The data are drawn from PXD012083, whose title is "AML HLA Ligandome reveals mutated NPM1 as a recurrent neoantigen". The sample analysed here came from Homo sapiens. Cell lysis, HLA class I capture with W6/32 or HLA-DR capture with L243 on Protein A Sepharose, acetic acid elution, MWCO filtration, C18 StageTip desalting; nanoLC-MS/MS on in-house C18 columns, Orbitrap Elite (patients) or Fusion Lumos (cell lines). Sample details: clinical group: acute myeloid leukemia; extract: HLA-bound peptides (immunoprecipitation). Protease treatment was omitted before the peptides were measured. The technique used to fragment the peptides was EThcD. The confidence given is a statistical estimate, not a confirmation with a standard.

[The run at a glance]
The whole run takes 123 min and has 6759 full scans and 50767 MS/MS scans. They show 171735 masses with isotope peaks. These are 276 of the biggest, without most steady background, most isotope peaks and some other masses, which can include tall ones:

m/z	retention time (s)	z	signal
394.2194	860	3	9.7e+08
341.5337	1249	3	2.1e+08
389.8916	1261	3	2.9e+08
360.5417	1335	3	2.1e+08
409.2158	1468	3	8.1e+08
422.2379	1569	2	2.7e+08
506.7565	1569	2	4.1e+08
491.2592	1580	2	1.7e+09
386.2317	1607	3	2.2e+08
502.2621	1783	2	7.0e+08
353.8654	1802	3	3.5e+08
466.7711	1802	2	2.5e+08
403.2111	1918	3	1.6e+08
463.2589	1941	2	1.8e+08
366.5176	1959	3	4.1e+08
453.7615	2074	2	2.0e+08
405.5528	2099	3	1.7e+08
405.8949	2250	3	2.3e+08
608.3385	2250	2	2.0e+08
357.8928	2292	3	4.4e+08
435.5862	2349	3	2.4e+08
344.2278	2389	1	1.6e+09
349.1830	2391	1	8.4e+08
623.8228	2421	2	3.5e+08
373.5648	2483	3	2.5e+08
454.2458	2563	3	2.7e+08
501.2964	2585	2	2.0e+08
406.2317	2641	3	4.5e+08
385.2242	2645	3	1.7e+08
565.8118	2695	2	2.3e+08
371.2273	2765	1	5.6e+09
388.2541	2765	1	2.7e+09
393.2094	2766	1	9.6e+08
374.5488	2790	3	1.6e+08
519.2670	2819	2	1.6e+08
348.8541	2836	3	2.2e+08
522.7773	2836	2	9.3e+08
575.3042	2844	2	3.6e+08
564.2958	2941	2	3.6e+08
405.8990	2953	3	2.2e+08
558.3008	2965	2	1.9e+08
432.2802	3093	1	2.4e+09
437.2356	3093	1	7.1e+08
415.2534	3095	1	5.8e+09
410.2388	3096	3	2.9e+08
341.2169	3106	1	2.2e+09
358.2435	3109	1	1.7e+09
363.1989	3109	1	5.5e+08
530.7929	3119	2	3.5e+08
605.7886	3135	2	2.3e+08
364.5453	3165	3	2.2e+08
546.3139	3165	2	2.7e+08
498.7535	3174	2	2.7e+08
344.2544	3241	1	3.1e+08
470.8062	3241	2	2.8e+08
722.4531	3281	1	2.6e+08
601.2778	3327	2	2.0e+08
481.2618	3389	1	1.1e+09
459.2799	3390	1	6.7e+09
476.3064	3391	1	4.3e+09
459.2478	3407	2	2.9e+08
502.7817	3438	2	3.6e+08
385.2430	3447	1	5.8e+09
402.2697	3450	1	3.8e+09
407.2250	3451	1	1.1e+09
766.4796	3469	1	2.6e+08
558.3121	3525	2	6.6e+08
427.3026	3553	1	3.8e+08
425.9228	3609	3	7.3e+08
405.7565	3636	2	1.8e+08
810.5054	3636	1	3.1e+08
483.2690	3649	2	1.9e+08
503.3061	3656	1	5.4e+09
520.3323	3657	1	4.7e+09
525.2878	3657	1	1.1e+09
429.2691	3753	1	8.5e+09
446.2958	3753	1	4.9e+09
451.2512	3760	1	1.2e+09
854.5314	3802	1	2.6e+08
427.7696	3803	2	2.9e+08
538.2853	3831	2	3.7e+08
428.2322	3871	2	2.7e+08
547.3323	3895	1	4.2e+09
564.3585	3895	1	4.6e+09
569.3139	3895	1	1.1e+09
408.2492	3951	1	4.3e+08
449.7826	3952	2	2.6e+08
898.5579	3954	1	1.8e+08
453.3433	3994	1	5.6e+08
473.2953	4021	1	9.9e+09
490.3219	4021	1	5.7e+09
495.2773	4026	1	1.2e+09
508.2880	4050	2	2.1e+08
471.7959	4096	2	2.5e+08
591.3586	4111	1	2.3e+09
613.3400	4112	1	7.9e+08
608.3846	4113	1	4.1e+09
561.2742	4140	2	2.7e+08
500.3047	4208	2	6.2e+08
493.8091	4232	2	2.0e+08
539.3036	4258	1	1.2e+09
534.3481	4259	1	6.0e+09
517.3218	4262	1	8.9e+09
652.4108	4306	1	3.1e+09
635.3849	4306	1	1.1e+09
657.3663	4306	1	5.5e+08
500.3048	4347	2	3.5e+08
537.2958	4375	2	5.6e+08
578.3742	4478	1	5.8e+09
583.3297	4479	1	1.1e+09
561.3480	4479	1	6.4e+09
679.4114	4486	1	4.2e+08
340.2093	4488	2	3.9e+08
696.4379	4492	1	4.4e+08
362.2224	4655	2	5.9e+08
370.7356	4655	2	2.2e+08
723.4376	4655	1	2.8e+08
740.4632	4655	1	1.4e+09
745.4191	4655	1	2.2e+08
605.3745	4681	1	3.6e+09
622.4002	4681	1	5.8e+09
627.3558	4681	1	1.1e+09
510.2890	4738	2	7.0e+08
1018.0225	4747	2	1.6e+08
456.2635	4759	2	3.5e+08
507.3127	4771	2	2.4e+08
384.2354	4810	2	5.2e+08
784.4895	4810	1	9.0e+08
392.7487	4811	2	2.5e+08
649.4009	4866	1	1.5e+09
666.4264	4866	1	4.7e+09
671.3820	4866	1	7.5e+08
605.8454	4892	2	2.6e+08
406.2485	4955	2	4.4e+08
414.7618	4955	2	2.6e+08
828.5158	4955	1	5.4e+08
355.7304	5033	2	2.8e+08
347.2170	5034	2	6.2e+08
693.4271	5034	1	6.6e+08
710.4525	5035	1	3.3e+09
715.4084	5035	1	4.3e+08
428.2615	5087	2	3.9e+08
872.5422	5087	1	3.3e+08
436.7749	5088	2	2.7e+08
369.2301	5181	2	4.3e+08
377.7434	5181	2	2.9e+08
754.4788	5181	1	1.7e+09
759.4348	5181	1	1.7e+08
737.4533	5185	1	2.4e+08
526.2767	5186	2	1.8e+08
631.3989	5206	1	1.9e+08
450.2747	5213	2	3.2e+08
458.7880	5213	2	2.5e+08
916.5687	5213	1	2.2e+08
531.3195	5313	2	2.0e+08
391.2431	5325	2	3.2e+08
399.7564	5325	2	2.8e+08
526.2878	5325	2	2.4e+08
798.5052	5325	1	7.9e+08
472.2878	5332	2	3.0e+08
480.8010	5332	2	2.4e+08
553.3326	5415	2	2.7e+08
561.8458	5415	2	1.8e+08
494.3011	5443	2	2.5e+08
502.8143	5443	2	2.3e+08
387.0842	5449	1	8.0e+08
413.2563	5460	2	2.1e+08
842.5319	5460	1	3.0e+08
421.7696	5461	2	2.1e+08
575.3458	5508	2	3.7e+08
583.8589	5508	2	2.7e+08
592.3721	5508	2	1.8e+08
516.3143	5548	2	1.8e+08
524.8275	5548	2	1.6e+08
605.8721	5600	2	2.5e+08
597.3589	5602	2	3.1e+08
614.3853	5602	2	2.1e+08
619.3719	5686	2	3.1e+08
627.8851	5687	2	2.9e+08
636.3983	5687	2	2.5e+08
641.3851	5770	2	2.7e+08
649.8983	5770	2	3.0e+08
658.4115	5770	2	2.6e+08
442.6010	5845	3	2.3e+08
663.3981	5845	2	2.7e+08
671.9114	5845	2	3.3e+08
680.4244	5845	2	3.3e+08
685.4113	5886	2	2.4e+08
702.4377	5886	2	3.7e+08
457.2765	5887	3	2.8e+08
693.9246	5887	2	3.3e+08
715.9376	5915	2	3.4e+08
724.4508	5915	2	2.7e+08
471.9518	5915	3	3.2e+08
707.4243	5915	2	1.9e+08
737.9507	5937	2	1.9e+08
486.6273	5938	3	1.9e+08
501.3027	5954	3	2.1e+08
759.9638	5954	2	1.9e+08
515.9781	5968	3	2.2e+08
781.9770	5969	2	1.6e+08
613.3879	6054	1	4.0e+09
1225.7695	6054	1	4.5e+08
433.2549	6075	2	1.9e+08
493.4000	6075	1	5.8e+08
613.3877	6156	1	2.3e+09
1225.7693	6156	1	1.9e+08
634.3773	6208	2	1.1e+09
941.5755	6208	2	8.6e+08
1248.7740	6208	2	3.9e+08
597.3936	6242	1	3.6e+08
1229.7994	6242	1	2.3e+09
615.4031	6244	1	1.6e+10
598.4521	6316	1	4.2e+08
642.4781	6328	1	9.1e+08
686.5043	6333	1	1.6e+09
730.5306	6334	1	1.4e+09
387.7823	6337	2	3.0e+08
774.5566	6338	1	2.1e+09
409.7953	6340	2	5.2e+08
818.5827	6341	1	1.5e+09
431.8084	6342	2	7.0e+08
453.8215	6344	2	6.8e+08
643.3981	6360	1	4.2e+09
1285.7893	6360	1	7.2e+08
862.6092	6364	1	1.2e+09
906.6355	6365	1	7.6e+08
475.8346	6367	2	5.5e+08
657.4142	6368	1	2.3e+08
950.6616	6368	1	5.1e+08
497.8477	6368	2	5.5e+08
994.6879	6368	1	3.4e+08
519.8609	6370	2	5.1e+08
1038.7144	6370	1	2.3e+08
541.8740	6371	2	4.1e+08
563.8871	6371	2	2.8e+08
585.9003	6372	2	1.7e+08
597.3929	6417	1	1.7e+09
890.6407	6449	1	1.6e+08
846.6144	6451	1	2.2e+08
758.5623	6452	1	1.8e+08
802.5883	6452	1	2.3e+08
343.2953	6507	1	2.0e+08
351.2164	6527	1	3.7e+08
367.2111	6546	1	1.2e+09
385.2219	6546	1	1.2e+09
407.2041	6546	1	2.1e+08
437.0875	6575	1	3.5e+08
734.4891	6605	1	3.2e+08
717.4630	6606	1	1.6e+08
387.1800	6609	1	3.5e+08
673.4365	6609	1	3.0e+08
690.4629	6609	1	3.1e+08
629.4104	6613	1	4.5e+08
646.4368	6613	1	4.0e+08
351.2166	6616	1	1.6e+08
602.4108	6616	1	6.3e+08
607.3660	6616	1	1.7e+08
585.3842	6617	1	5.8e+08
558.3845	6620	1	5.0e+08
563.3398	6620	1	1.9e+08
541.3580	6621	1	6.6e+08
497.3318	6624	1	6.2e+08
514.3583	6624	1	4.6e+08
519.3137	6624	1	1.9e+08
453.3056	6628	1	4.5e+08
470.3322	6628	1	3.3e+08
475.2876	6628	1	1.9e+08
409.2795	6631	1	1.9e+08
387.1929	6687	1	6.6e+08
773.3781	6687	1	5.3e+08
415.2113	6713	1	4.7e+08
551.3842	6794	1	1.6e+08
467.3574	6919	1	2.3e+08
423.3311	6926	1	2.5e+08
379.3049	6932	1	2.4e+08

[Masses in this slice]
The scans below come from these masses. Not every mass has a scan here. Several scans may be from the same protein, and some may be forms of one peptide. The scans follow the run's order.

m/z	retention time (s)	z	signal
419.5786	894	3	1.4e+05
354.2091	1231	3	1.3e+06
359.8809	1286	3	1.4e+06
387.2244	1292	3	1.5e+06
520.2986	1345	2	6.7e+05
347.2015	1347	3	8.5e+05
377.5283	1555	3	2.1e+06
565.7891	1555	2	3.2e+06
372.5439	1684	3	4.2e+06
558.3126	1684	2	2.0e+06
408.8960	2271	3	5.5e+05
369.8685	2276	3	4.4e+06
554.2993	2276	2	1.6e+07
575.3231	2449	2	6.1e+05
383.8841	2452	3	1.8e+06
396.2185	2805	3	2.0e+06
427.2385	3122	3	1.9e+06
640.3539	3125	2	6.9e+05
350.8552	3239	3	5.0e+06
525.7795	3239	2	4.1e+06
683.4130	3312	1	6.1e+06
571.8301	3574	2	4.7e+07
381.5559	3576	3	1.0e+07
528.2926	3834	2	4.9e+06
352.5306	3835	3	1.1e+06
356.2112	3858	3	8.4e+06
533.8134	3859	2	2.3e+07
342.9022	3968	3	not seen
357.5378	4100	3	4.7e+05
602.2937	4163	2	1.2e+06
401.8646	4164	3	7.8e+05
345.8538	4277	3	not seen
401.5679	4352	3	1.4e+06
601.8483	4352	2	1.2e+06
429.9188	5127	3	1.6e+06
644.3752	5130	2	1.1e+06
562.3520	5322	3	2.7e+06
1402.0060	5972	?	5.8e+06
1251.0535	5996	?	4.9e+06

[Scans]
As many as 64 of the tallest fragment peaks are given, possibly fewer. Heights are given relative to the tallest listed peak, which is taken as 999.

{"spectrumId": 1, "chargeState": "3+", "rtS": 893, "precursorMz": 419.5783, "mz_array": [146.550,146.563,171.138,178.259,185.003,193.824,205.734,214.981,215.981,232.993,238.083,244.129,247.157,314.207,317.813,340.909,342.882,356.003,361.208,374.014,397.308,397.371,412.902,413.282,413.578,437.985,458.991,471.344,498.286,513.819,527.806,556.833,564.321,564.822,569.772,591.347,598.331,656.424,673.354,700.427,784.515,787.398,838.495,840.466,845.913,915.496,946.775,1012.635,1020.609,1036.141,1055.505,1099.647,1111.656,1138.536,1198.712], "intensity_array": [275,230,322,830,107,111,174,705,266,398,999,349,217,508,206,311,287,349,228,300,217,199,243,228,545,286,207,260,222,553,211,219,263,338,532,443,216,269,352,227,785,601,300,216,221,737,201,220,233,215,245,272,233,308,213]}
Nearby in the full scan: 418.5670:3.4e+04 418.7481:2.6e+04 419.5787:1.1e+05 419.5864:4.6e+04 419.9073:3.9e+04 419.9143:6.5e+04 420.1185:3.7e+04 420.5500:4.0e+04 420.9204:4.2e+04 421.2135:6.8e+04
Marked peaks: 513.82 = y9²⁺, 342.88 = y9³⁺, 471.34 = z4, 656.42 = z6, 784.52 = z7, 1111.66 = z10, 673.35 = c6, 787.40 = c7, 915.50 = c8, 564.32 = c10²⁺, 413.58 = precursor-H2O³⁺, 564.82 = c10²⁺ M+1
Interpretation: ETPEKANKIVK (0.99)
From: Nucleolar protein 58 (NOP58, Q9Y2X3)

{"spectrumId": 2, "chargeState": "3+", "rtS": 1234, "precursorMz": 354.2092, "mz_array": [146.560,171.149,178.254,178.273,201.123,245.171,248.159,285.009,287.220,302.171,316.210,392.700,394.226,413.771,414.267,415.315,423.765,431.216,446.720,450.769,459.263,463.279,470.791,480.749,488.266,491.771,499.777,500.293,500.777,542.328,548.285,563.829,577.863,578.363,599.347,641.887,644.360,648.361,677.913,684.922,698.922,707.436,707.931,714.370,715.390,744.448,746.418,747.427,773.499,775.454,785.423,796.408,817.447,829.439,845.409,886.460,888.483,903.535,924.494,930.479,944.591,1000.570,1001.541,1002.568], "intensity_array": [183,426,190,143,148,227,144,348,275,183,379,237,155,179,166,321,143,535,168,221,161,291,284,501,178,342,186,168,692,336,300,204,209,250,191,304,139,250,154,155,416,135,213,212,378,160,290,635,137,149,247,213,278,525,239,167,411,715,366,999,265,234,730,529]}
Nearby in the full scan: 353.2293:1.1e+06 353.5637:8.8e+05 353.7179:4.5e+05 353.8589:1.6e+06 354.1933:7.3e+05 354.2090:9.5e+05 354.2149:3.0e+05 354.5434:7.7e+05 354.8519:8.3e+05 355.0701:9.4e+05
Marked peaks: 414.27 = z3, 542.33 = z4, 599.35 = z5, 746.42 = z6, 817.45 = z7, 888.48 = z8, 245.17 = c2, 316.21 = c3, 463.28 = c4, 648.36 = c6, 747.43 = c7, 903.54 = c8
Interpretation: RAAFGQVRR (0.99)
From: Mitochondrial thiamine pyrophosphate carrier (SLC25A19, Q9HC21)

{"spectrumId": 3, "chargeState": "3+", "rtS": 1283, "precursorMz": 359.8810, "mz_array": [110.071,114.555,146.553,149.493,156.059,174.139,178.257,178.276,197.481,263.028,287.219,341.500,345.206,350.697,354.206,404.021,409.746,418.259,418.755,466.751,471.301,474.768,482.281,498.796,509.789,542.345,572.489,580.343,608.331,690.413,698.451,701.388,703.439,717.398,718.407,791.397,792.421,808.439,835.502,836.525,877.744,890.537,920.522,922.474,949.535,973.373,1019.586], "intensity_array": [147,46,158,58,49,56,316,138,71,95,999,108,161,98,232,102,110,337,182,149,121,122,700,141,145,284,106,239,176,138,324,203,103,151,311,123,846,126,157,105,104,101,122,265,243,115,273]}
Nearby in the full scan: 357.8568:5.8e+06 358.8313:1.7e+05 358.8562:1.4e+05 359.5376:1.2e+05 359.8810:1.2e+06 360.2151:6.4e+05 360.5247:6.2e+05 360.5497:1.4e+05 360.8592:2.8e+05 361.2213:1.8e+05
Marked peaks: 808.44 = y7, 608.33 = z5, 792.42 = z7, 474.77 = z8²⁺, 409.75 = b7²⁺, 287.22 = c2, 471.30 = c4, 542.35 = c5, 698.45 = c6, 835.50 = c7, 418.26 = c7²⁺, 482.28 = c8²⁺, 949.54 = z8+H, 354.21 = precursor-NH3³⁺, 110.07 = imm. H
Interpretation: LRSPARHQL (0.99)
From: Clustered mitochondria protein homolog (CLUH, O75153)

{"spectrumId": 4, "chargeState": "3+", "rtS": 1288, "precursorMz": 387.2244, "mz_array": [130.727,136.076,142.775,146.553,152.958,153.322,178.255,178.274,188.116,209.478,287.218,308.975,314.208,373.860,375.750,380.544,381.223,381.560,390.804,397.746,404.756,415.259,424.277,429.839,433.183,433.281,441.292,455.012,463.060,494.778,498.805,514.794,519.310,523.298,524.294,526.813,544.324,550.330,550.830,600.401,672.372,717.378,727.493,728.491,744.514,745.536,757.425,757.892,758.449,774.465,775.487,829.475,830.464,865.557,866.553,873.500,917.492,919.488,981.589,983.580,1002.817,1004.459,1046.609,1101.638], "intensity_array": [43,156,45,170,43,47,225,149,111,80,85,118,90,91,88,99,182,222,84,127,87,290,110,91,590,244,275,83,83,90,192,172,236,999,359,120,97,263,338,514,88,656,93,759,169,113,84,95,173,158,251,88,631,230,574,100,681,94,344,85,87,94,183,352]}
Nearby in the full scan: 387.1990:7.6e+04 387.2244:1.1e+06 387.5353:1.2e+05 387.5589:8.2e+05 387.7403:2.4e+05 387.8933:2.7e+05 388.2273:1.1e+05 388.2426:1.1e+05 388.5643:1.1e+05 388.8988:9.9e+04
Marked peaks: 744.51 = y6, 441.29 = y7²⁺, 498.81 = y8²⁺, 600.40 = z5, 728.49 = z6, 865.56 = z7, 433.28 = z7²⁺, 514.79 = b8²⁺, 433.18 = c3, 717.38 = c5, 830.46 = c6, 917.49 = c7, 523.30 = c8²⁺, 727.49 = y6-NH3, 981.59 = z8+H, 381.22 = precursor-H2O³⁺, 136.08 = imm. Y, 381.56 = precursor-H2O³⁺ M+1
Interpretation: YDHKRISKL (0.99)
From: Cysteine desulfurase (NFS1, Q9Y697)

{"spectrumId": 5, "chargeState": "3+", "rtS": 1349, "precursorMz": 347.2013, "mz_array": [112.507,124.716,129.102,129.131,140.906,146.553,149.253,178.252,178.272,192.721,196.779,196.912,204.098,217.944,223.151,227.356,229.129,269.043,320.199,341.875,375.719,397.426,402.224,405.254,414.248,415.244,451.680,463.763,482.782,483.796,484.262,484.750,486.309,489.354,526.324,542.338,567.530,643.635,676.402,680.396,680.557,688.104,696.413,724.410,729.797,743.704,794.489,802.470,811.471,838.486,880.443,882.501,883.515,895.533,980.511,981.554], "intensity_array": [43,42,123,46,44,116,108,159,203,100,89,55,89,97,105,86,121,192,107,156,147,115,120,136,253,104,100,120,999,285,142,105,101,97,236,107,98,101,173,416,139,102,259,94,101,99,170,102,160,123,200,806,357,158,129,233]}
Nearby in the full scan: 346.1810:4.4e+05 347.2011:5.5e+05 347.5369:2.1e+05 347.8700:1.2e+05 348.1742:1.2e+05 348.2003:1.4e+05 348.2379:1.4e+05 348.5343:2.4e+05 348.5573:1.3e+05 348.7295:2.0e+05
Marked peaks: 414.25 = y4, 542.34 = y5, 320.20 = y6²⁺, 696.41 = y7, 405.25 = y8²⁺, 526.32 = z5, 680.40 = z7, 811.47 = c8, 882.50 = c9, 229.13 = y2-NH3, 794.49 = z8+H, 895.53 = z9+H
Interpretation: ETLGPKPAAR (0.99)
From: Forkhead box protein M1 (FOXM1, Q08050)

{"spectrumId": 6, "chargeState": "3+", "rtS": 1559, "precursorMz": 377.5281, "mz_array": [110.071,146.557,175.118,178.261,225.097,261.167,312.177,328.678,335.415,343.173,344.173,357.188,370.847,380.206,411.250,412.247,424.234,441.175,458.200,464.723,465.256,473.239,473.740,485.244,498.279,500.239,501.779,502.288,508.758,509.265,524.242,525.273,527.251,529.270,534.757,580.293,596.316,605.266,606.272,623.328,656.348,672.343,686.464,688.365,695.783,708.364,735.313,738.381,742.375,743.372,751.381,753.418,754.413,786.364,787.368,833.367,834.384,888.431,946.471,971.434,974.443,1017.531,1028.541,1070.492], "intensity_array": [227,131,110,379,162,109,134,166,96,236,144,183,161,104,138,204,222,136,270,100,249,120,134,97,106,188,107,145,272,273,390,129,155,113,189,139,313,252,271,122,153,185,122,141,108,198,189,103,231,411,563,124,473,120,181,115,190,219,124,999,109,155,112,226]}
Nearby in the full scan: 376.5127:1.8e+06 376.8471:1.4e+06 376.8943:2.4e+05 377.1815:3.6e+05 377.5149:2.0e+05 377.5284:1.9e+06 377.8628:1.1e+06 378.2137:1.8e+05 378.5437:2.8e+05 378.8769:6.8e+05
Marked peaks: 525.27 = y5, 596.32 = y6, 509.27 = z5, 580.29 = z6, 708.36 = z7, 464.72 = b8²⁺, 500.24 = b9²⁺, 261.17 = c2, 424.23 = c3, 623.33 = c5, 751.38 = c6, 888.43 = c7, 473.24 = c8²⁺, 508.76 = c9²⁺, 110.07 = imm. H, 473.74 = c8²⁺ M+1
Interpretation: SRYQAQHGAL (0.99)
From: D site-binding protein (DBP, Q10586)

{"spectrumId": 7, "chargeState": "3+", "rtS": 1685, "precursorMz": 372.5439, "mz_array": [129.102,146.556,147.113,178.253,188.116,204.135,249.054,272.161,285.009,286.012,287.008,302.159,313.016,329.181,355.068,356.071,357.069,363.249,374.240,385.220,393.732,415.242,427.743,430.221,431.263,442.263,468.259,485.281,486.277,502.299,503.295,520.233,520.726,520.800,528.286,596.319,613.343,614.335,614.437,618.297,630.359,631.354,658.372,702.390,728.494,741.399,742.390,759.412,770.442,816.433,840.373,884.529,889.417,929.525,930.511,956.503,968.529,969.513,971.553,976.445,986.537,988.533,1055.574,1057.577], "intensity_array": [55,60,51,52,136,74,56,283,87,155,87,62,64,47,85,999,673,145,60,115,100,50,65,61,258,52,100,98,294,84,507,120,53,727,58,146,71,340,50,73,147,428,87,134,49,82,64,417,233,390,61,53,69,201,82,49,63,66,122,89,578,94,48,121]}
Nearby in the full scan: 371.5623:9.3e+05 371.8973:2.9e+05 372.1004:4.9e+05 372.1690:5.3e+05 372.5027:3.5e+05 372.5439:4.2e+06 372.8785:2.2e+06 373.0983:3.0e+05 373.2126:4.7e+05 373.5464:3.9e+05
Marked peaks: 147.11 = y1, 204.14 = y2, 374.24 = y4, 431.26 = y5, 502.30 = y6, 630.36 = y7, 393.73 = y8²⁺, 188.12 = z2, 415.24 = z5, 486.28 = z6, 770.44 = z8, 442.26 = z9²⁺, 742.39 = b7, 969.51 = b10, 503.30 = c4, 631.35 = c5, 702.39 = c6, 759.41 = c7, 816.43 = c8, 929.53 = c9, 986.54 = c10, 129.10 = y1-H2O, 385.22 = y8-NH3²⁺, 884.53 = z9+H, 468.26 = b4-H2O, 596.32 = b5-H2O, 485.28 = int. SIRQ
Interpretation: ESIRQAGGIGK (0.99)
From: WAS protein family homolog 2 (WASH2P, Q6VEQ5) (or a close relative)

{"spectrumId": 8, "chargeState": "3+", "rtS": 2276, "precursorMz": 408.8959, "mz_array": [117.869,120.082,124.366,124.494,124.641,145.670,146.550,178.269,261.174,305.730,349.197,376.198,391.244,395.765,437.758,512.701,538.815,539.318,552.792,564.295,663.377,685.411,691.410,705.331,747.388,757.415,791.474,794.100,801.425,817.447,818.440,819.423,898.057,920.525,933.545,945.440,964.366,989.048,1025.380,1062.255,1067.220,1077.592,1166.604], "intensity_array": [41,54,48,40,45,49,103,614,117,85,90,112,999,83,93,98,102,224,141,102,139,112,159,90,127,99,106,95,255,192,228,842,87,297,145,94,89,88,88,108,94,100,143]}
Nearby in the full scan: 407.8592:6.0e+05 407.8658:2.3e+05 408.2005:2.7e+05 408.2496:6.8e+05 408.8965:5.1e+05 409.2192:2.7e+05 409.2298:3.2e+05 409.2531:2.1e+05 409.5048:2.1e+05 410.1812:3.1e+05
Marked peaks: 1077.59 = y8, 691.41 = z5, 663.38 = c5, 791.47 = c6, 920.53 = c7, 538.82 = c8²⁺, 933.55 = z7+H, 757.42 = b6-NH3, 120.08 = imm. F
Interpretation: FEQIKKERF (0.98)
From: Structural maintenance of chromosomes protein 1A (SMC1A, Q14683)

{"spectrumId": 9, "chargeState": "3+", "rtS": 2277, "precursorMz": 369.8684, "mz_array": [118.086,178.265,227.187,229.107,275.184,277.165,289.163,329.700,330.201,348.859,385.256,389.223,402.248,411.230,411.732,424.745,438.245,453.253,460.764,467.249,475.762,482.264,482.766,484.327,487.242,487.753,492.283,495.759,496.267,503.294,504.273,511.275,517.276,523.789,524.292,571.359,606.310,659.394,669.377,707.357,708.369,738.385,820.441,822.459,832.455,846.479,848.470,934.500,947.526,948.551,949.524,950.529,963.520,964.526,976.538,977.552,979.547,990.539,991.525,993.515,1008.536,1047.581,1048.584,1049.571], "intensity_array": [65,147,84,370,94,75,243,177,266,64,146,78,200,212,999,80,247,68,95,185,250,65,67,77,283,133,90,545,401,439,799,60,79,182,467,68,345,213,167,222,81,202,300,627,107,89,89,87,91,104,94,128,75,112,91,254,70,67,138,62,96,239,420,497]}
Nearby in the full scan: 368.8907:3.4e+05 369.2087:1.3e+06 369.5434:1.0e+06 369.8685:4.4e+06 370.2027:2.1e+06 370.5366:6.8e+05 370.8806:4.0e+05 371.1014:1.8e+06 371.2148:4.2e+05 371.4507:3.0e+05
Marked peaks: 118.09 = y1, 606.31 = z5, 707.36 = z6, 820.44 = z7, 976.54 = z8, 467.25 = b7²⁺, 495.76 = b8²⁺, 289.16 = c2, 402.25 = c3, 503.29 = c4, 659.39 = c5, 330.20 = c5²⁺, 822.46 = c6, 411.73 = c6²⁺, 475.76 = c7²⁺, 504.27 = c8²⁺, 708.37 = z6+H, 977.55 = z8+H, 487.24 = b8-NH3²⁺
Interpretation: DRITRYQGV (0.99)
From: Polyadenylate-binding protein 1 (PABPC1, P11940)

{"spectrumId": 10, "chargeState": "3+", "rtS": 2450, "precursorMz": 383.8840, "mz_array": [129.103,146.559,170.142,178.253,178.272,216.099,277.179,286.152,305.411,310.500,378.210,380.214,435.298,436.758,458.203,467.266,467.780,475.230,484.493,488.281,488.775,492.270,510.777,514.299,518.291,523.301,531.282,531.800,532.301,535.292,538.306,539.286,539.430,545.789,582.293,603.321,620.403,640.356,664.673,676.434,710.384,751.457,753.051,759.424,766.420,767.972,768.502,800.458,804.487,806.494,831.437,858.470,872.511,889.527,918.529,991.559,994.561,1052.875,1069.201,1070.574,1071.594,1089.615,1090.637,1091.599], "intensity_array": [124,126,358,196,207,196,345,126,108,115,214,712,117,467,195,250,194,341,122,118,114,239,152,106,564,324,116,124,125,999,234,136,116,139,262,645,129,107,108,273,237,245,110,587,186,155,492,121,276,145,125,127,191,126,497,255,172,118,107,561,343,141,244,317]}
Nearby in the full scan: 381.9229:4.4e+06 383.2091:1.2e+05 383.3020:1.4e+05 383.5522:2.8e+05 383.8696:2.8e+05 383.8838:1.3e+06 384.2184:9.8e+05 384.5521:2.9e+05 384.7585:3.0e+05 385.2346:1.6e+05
Marked peaks: 467.78 = y7²⁺, 531.80 = y8²⁺, 676.43 = z5, 804.49 = z6, 918.53 = z7, 216.10 = b2, 458.20 = b4, 475.23 = c4, 603.32 = c5, 759.42 = c6, 380.21 = c6²⁺, 872.51 = c7, 436.76 = c7²⁺, 518.29 = c8²⁺, 523.30 = y8-NH3²⁺, 378.21 = precursor-NH3³⁺, 532.30 = y8²⁺ M+1
Interpretation: SQNQKRLYI (0.99)
From: N-alpha-acetyltransferase 50 (NAA50, Q9GZZ1)

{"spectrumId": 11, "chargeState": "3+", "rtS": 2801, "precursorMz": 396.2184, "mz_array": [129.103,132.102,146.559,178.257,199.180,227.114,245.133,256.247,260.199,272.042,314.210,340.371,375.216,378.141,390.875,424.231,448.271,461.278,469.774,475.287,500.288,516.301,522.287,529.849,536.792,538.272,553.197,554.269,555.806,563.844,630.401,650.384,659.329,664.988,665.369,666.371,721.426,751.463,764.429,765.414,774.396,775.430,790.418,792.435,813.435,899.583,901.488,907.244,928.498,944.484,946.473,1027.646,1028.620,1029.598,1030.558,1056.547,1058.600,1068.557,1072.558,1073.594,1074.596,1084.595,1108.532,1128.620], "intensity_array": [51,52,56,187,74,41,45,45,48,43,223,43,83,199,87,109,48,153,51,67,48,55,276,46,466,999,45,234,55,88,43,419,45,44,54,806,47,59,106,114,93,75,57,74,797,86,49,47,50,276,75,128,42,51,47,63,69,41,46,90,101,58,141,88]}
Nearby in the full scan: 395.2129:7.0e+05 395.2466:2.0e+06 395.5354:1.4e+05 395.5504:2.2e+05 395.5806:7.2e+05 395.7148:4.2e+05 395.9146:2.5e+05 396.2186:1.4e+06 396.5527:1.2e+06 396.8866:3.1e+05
Marked peaks: 132.10 = y1, 260.20 = y2, 375.22 = z3, 522.29 = z4, 650.38 = z5, 764.43 = z6, 424.23 = c3, 538.27 = c4, 666.37 = c5, 813.44 = c6, 944.48 = c7, 1072.56 = c8, 536.79 = c8²⁺, 928.50 = z7+H, 1084.60 = z8+H, 227.11 = b2-NH3
Interpretation: SRYNKFMKI (0.99)
From: Bifunctional 3'-5' exonuclease/ATP-dependent helicase WRN (WRN, Q14191)

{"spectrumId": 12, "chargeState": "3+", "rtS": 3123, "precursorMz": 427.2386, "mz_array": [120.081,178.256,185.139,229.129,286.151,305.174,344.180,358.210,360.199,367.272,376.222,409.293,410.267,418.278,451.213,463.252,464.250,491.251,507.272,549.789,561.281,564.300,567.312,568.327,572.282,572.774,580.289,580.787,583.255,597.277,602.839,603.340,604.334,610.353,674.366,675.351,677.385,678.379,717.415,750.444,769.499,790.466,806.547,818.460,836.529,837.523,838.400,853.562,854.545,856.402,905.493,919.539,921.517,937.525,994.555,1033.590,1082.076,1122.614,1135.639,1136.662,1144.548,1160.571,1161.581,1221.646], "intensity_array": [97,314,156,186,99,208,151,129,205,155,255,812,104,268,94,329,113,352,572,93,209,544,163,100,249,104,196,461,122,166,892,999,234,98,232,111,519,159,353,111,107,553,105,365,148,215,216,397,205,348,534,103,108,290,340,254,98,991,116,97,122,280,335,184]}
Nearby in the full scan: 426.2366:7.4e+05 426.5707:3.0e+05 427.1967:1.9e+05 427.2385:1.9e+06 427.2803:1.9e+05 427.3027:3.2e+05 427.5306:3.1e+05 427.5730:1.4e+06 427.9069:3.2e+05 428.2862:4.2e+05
Marked peaks: 360.20 = y3, 507.27 = y4, 921.52 = y8, 344.18 = z3, 491.25 = z4, 604.33 = z5, 717.42 = z6, 818.46 = z7, 905.49 = z8, 1033.59 = z9, 376.22 = c3, 463.25 = c4, 564.30 = c5, 677.39 = c6, 790.47 = c7, 937.53 = c8, 994.56 = c9, 1122.61 = c10, 286.15 = y2-NH3, 567.31 = y10-NH3²⁺, 1135.64 = z10+H, 120.08 = imm. F
Interpretation: ETKSTLLFGQR (0.99)
From: Kinesin-1 heavy chain (KIF5B, P33176)

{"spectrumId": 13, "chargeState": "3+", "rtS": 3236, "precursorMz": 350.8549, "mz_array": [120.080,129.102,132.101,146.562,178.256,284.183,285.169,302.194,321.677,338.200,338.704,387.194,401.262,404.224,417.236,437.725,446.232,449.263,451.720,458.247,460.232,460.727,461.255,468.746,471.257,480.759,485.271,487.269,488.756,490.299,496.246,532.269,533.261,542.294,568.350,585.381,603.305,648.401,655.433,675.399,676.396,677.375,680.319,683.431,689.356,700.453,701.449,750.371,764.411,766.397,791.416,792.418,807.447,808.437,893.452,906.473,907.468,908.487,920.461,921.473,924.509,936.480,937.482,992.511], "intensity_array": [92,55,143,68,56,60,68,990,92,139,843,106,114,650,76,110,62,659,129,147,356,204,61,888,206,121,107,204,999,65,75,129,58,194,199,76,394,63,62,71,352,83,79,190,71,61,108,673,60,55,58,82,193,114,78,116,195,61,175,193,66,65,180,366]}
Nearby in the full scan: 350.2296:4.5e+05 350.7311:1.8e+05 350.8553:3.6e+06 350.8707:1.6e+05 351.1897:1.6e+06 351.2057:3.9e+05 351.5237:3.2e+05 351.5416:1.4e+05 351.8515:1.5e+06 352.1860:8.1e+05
Marked peaks: 132.10 = y1, 766.40 = y6, 532.27 = z4, 603.31 = z5, 750.37 = z6, 906.47 = z7, 285.17 = b2, 460.23 = b7²⁺, 302.19 = c2, 449.26 = c3, 676.40 = c5, 338.70 = c5²⁺, 807.45 = c6, 404.22 = c6²⁺, 936.48 = c7, 468.75 = c7²⁺, 321.68 = b5-NH3²⁺, 387.19 = b6-NH3²⁺, 451.72 = b7-NH3²⁺, 120.08 = imm. F
Interpretation: QRFARMEL (0.99)
From: Probable ATP-dependent RNA helicase DDX47 (DDX47, Q9H0S4)

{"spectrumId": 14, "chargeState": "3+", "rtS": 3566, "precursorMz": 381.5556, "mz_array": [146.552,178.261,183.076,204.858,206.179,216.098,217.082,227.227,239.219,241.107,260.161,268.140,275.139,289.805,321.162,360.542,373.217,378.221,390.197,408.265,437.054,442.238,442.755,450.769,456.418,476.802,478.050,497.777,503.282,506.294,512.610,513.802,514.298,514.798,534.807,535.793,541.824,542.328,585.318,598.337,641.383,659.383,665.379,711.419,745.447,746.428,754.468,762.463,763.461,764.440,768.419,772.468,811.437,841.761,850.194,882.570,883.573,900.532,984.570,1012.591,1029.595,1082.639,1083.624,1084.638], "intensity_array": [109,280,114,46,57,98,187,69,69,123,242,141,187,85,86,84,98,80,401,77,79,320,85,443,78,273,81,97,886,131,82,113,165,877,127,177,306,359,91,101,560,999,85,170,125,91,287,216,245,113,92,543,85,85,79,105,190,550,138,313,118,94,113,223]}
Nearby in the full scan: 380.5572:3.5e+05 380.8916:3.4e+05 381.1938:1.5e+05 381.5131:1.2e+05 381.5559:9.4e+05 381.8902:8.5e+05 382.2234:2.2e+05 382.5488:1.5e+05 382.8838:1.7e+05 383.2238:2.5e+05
Marked peaks: 260.16 = y2, 641.38 = z5, 754.47 = z6, 882.57 = z7, 378.22 = b6²⁺, 390.20 = c3, 503.28 = c4, 659.38 = c5, 772.47 = c6, 900.53 = c7, 450.77 = c7²⁺, 514.80 = c8²⁺, 883.57 = z7+H, 497.78 = b8-NH3²⁺, 217.08 = a2
Interpretation: DEKLRLQQL (0.99)
From: NADH dehydrogenase [ubiquinone] 1 beta subcomplex subunit 6 (NDUFB6, O95139)

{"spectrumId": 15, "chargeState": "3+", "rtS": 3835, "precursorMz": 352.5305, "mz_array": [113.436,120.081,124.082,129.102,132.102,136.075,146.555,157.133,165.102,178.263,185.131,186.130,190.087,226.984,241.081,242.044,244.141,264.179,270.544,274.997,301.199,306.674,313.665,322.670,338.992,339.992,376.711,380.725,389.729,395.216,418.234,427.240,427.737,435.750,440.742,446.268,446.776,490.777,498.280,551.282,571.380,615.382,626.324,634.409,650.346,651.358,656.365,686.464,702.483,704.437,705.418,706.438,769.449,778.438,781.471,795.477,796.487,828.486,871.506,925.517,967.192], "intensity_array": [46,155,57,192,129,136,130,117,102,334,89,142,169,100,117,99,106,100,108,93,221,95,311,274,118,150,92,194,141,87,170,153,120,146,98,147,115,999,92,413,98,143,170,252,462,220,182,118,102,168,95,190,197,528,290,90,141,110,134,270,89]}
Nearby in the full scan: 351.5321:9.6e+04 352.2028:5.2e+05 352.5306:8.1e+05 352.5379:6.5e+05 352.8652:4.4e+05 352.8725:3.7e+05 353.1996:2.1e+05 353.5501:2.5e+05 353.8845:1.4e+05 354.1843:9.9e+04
Marked peaks: 634.41 = z5, 781.47 = z6, 551.28 = c4, 650.35 = c5, 778.44 = c6, 389.73 = c6²⁺, 446.27 = c7²⁺, 241.08 = b2-H2O, 120.08 = imm. F, 136.08 = imm. Y
Interpretation: EEFKVKLY (0.99)
From: 17S U2 SnRNP complex component HTATSF1 (HTATSF1, O43719)

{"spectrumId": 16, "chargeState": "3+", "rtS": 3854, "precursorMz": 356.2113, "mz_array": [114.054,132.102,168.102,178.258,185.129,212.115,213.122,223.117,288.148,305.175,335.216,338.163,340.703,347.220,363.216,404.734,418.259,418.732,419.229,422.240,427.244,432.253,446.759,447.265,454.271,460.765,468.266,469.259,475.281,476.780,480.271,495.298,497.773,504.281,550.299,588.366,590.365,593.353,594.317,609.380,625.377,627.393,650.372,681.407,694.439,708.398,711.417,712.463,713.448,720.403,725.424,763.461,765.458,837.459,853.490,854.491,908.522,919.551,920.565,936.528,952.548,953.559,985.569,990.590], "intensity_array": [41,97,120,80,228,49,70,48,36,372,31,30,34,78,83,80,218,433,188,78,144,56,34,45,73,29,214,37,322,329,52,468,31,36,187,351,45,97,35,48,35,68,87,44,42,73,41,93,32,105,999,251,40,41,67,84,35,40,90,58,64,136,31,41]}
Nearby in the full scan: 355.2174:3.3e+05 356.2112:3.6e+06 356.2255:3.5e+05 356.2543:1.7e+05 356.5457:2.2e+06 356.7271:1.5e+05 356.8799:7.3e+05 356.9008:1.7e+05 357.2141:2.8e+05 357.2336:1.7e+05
Marked peaks: 132.10 = y1, 480.27 = z4, 593.35 = z5, 650.37 = z6, 763.46 = z7, 288.15 = b2, 708.40 = b6, 418.73 = b7²⁺, 468.27 = b8²⁺, 305.18 = c2, 418.26 = c3, 475.28 = c4, 588.37 = c5, 725.42 = c6, 363.22 = c6²⁺, 853.49 = c7, 427.24 = c7²⁺, 952.55 = c8, 476.78 = c8²⁺, 920.57 = z8+H
Interpretation: MRLGLHQVL (0.99)
From: Protein diaphanous homolog 1 (DIAPH1, O60610)

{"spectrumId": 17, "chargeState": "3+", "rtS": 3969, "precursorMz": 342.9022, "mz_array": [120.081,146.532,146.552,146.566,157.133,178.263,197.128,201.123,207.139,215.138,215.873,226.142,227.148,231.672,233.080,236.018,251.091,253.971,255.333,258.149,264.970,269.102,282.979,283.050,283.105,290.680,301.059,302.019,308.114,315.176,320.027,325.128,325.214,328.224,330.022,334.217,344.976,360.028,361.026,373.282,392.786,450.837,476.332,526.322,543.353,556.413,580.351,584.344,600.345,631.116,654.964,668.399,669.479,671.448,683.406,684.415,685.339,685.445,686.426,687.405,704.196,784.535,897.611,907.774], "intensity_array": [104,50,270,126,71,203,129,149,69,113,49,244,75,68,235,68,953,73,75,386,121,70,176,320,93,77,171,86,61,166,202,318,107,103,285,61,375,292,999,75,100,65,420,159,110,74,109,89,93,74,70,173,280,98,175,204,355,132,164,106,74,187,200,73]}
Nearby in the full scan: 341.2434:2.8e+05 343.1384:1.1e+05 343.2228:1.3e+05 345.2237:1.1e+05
Marked peaks: 373.28 = y3, 392.79 = y7²⁺, 669.48 = z6, 526.32 = b5, 543.35 = c5, 671.45 = c6, 784.54 = c7, 897.61 = c8, 215.14 = a2
Interpretation: EIVAIKILK (0.85) / ELVAIKIIK (0.05)
The I/L forms fit the peaks equally well.
From: Homeodomain-interacting protein kinase 1 (HIPK1, Q86Z02) (or a close relative)

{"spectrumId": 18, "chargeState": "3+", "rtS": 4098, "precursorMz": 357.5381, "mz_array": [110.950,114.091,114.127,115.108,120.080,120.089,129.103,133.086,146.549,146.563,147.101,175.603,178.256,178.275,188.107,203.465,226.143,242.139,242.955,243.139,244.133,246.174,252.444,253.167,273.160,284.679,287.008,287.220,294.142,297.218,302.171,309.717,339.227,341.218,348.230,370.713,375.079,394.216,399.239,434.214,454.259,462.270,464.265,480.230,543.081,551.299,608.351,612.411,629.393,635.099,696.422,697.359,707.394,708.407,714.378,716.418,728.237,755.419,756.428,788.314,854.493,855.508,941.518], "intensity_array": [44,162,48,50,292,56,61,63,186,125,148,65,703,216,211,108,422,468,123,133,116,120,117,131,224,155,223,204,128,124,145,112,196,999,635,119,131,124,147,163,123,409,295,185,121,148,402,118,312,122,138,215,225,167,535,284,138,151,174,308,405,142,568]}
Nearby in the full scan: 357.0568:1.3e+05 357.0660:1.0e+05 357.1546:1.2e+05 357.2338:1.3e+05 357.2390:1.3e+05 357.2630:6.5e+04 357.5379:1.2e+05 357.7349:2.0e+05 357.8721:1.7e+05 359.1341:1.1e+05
Marked peaks: 462.27 = y8²⁺, 464.27 = z4, 551.30 = z5, 707.39 = z6, 454.26 = z8²⁺, 608.35 = c5, 755.42 = c6, 854.49 = c7, 941.52 = c8, 129.10 = y1-H2O, 708.41 = z6+H, 244.13 = b4-NH3²⁺, 120.08 = imm. F
Interpretation: FSIRSFVSK (0.99)
From: Trafficking protein particle complex subunit 1 (TRAPPC1, Q9Y5R8)

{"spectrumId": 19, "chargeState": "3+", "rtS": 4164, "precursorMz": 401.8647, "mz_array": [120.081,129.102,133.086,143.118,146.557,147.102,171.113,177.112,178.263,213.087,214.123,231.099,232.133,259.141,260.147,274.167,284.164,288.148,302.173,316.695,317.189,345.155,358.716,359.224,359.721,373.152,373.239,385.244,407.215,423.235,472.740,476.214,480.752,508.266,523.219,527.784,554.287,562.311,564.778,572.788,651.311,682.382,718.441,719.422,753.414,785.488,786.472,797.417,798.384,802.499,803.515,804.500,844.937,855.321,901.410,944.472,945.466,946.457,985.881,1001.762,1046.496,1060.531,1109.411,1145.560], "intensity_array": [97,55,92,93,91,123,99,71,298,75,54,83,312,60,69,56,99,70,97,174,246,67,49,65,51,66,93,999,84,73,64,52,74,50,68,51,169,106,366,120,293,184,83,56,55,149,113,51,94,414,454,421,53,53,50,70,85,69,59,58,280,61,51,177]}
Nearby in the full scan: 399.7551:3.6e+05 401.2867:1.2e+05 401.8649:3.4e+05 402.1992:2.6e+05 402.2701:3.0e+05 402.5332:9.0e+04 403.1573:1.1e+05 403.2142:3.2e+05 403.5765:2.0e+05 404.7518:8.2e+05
Marked peaks: 423.24 = y3, 480.75 = y7²⁺, 260.15 = z2, 407.22 = z3, 554.29 = z4, 682.38 = z5, 797.42 = z6, 944.47 = z7, 472.74 = z7²⁺, 523.22 = c4, 651.31 = c5, 798.38 = c6, 1046.50 = c8, 259.14 = y2-NH3, 373.15 = b3-H2O, 120.08 = imm. F
Interpretation: ENFDKFFTR (0.99)
From: Protein kinase C alpha type (PRKCA, P17252) (or a close relative)

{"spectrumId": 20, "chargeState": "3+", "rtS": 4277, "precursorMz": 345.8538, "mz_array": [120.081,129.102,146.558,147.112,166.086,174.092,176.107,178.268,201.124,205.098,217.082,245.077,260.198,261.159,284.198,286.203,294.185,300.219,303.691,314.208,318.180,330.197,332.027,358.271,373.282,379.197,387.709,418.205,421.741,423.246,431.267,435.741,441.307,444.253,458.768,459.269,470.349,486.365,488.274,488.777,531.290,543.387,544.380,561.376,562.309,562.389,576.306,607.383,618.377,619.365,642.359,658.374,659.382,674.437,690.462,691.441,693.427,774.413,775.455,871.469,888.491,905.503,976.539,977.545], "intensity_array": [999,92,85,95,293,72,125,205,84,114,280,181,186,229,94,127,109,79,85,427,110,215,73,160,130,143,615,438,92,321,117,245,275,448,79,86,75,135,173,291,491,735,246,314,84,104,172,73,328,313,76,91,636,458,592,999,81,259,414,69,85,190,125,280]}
Marked peaks: 166.09 = y1, 619.37 = z5, 775.46 = z6, 245.08 = b2, 642.36 = b5, 379.20 = b6²⁺, 435.74 = b7²⁺, 418.21 = c3, 531.29 = c4, 659.38 = c5, 330.20 = c5²⁺, 774.41 = c6, 387.71 = c6²⁺, 444.25 = c7²⁺, 261.16 = y2-H2O, 658.37 = c5-H, 217.08 = a2, 120.08 = imm. F
Interpretation: DERLKDLF (0.99)
From: Polyadenylate-binding protein 1 (PABPC1, P11940) (or a close relative)

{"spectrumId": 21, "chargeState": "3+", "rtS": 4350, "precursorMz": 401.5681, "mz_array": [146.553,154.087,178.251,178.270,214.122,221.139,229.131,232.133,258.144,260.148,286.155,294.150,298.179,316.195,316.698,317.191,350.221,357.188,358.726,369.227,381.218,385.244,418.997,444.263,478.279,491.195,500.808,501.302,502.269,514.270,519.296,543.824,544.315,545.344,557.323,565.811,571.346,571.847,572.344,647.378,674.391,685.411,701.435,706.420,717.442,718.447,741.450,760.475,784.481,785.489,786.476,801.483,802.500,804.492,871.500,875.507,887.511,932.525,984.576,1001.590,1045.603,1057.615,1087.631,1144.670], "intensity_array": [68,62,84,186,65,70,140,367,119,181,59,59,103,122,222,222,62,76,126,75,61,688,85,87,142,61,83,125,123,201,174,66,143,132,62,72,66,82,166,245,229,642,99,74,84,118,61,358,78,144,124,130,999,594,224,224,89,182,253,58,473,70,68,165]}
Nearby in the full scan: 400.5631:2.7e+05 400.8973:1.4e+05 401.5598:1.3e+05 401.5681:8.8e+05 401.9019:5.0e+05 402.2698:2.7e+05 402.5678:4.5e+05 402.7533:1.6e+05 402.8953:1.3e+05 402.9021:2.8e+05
Marked peaks: 701.44 = y6, 887.51 = y7, 444.26 = y7²⁺, 500.81 = y8²⁺, 557.32 = z5, 685.41 = z6, 871.50 = z7, 984.58 = z8, 316.20 = b3, 502.27 = b4, 519.30 = c4, 647.38 = c5, 760.48 = c6, 875.51 = c7, 932.53 = c8, 1045.60 = c9, 298.18 = b3-H2O
Interpretation: TTIWKLDGLR (0.99)
From: Solute carrier family 25 member 32 (SLC25A32, Q9H2D1)

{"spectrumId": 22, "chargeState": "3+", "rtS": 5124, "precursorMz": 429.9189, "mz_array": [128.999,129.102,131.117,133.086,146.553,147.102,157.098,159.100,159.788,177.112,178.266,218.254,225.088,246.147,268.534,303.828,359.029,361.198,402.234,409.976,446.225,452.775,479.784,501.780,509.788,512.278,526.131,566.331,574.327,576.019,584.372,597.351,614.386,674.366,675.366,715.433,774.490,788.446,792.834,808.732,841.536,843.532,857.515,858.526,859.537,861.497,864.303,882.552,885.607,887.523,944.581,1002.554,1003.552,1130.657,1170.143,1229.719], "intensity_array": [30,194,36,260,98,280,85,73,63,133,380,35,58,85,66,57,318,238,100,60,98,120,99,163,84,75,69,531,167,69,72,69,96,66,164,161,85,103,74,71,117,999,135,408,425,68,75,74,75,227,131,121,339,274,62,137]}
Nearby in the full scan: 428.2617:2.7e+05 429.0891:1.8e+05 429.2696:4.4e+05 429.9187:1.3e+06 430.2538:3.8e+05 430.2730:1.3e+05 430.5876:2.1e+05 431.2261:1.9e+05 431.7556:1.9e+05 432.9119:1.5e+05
Marked peaks: 361.20 = y2, 509.79 = y8²⁺, 566.33 = y9²⁺, 159.10 = z1, 446.23 = z3, 574.33 = z4, 675.37 = z5, 788.45 = z6, 887.52 = z7, 1002.55 = z8, 501.78 = z8²⁺, 157.10 = b2, 597.35 = b6, 402.23 = c4, 614.39 = c6, 715.43 = c7, 843.53 = c8, 944.58 = c9, 1130.66 = c10, 674.37 = y5-NH3, 1003.55 = z8+H, 129.10 = a2
Interpretation: GVIDVITKTWR (0.99)
From: Solute carrier family 25 member 32 (SLC25A32, Q9H2D1)

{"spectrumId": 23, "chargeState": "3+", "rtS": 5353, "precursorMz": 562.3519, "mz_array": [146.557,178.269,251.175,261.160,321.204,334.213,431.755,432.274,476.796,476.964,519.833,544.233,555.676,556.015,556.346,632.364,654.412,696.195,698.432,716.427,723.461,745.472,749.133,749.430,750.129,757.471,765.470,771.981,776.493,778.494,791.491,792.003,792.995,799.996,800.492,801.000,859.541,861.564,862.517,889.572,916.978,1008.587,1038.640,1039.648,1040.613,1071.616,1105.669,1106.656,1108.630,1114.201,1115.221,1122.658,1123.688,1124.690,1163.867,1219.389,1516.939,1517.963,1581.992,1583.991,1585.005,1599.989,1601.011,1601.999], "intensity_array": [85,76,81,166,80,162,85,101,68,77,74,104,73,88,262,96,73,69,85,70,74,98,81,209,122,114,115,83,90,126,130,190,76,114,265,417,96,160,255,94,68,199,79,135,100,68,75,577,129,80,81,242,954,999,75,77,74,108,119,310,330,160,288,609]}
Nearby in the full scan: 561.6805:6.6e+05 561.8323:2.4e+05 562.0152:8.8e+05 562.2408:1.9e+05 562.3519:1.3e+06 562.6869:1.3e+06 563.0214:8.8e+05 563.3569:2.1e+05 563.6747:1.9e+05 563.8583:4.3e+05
Marked peaks: nothing assigned
Interpretation: no peptide assigned

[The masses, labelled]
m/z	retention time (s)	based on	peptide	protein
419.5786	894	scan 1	ETPEKANKIVK	NOP58
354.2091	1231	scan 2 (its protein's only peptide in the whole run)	RAAFGQVRR	SLC25A19 (rests on one peptide)
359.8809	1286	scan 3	LRSPARHQL	CLUH
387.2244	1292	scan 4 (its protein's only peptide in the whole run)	YDHKRISKL	NFS1 (rests on one peptide)
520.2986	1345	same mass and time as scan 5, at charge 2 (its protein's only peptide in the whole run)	ETLGPKPAAR	FOXM1 (rests on one peptide)
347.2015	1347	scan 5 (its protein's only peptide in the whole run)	ETLGPKPAAR	FOXM1 (rests on one peptide)
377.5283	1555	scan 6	SRYQAQHGAL	DBP
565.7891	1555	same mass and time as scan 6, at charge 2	SRYQAQHGAL	DBP
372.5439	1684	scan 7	ESIRQAGGIGK	WASH2P (or a close relative)
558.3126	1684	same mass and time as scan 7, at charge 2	ESIRQAGGIGK	WASH2P (or a close relative)
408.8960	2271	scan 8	FEQIKKERF	SMC1A
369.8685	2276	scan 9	DRITRYQGV	PABPC1
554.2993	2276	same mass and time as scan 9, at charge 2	DRITRYQGV	PABPC1
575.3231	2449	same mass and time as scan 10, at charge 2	SQNQKRLYI	NAA50
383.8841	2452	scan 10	SQNQKRLYI	NAA50
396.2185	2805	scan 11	SRYNKFMKI	WRN
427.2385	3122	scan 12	ETKSTLLFGQR	KIF5B
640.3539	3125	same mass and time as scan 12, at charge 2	ETKSTLLFGQR	KIF5B
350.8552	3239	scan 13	QRFARMEL	DDX47
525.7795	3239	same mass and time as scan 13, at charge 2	QRFARMEL	DDX47
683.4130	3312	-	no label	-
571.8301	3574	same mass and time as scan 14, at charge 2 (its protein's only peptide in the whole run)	DEKLRLQQL	NDUFB6 (rests on one peptide)
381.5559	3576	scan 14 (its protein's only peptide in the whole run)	DEKLRLQQL	NDUFB6 (rests on one peptide)
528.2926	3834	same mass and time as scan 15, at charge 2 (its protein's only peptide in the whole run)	EEFKVKLY	HTATSF1 (rests on one peptide)
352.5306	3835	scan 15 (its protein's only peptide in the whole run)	EEFKVKLY	HTATSF1 (rests on one peptide)
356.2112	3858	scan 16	MRLGLHQVL	DIAPH1
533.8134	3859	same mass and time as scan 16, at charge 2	MRLGLHQVL	DIAPH1
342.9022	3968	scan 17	EIVAIKILK	HIPK1 (or a close relative)
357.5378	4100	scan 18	FSIRSFVSK	TRAPPC1
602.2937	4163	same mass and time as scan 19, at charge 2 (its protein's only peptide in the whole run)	ENFDKFFTR	PRKCA (or a close relative) (rests on one peptide)
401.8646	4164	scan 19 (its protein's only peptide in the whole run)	ENFDKFFTR	PRKCA (or a close relative) (rests on one peptide)
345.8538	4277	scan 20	DERLKDLF	PABPC1 (or a close relative)
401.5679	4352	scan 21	TTIWKLDGLR	SLC25A32
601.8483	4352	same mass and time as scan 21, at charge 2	TTIWKLDGLR	SLC25A32
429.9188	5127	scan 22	GVIDVITKTWR	SLC25A32
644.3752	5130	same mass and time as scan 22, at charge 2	GVIDVITKTWR	SLC25A32
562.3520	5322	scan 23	no label	-
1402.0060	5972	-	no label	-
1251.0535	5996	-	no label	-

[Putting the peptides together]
- Scans 9 and 20: 2 peptides of Polyadenylate-binding protein 1 (PABPC1, P11940). These scans cover residues 204-211 and 286-294 of its 636 residues. 1 of the peptides could also come from a close relative.
- Scans 21 and 22: 2 peptides of Solute carrier family 25 member 32 (SLC25A32, Q9H2D1). These scans cover residues 70-79 and 261-271 of its 315 residues.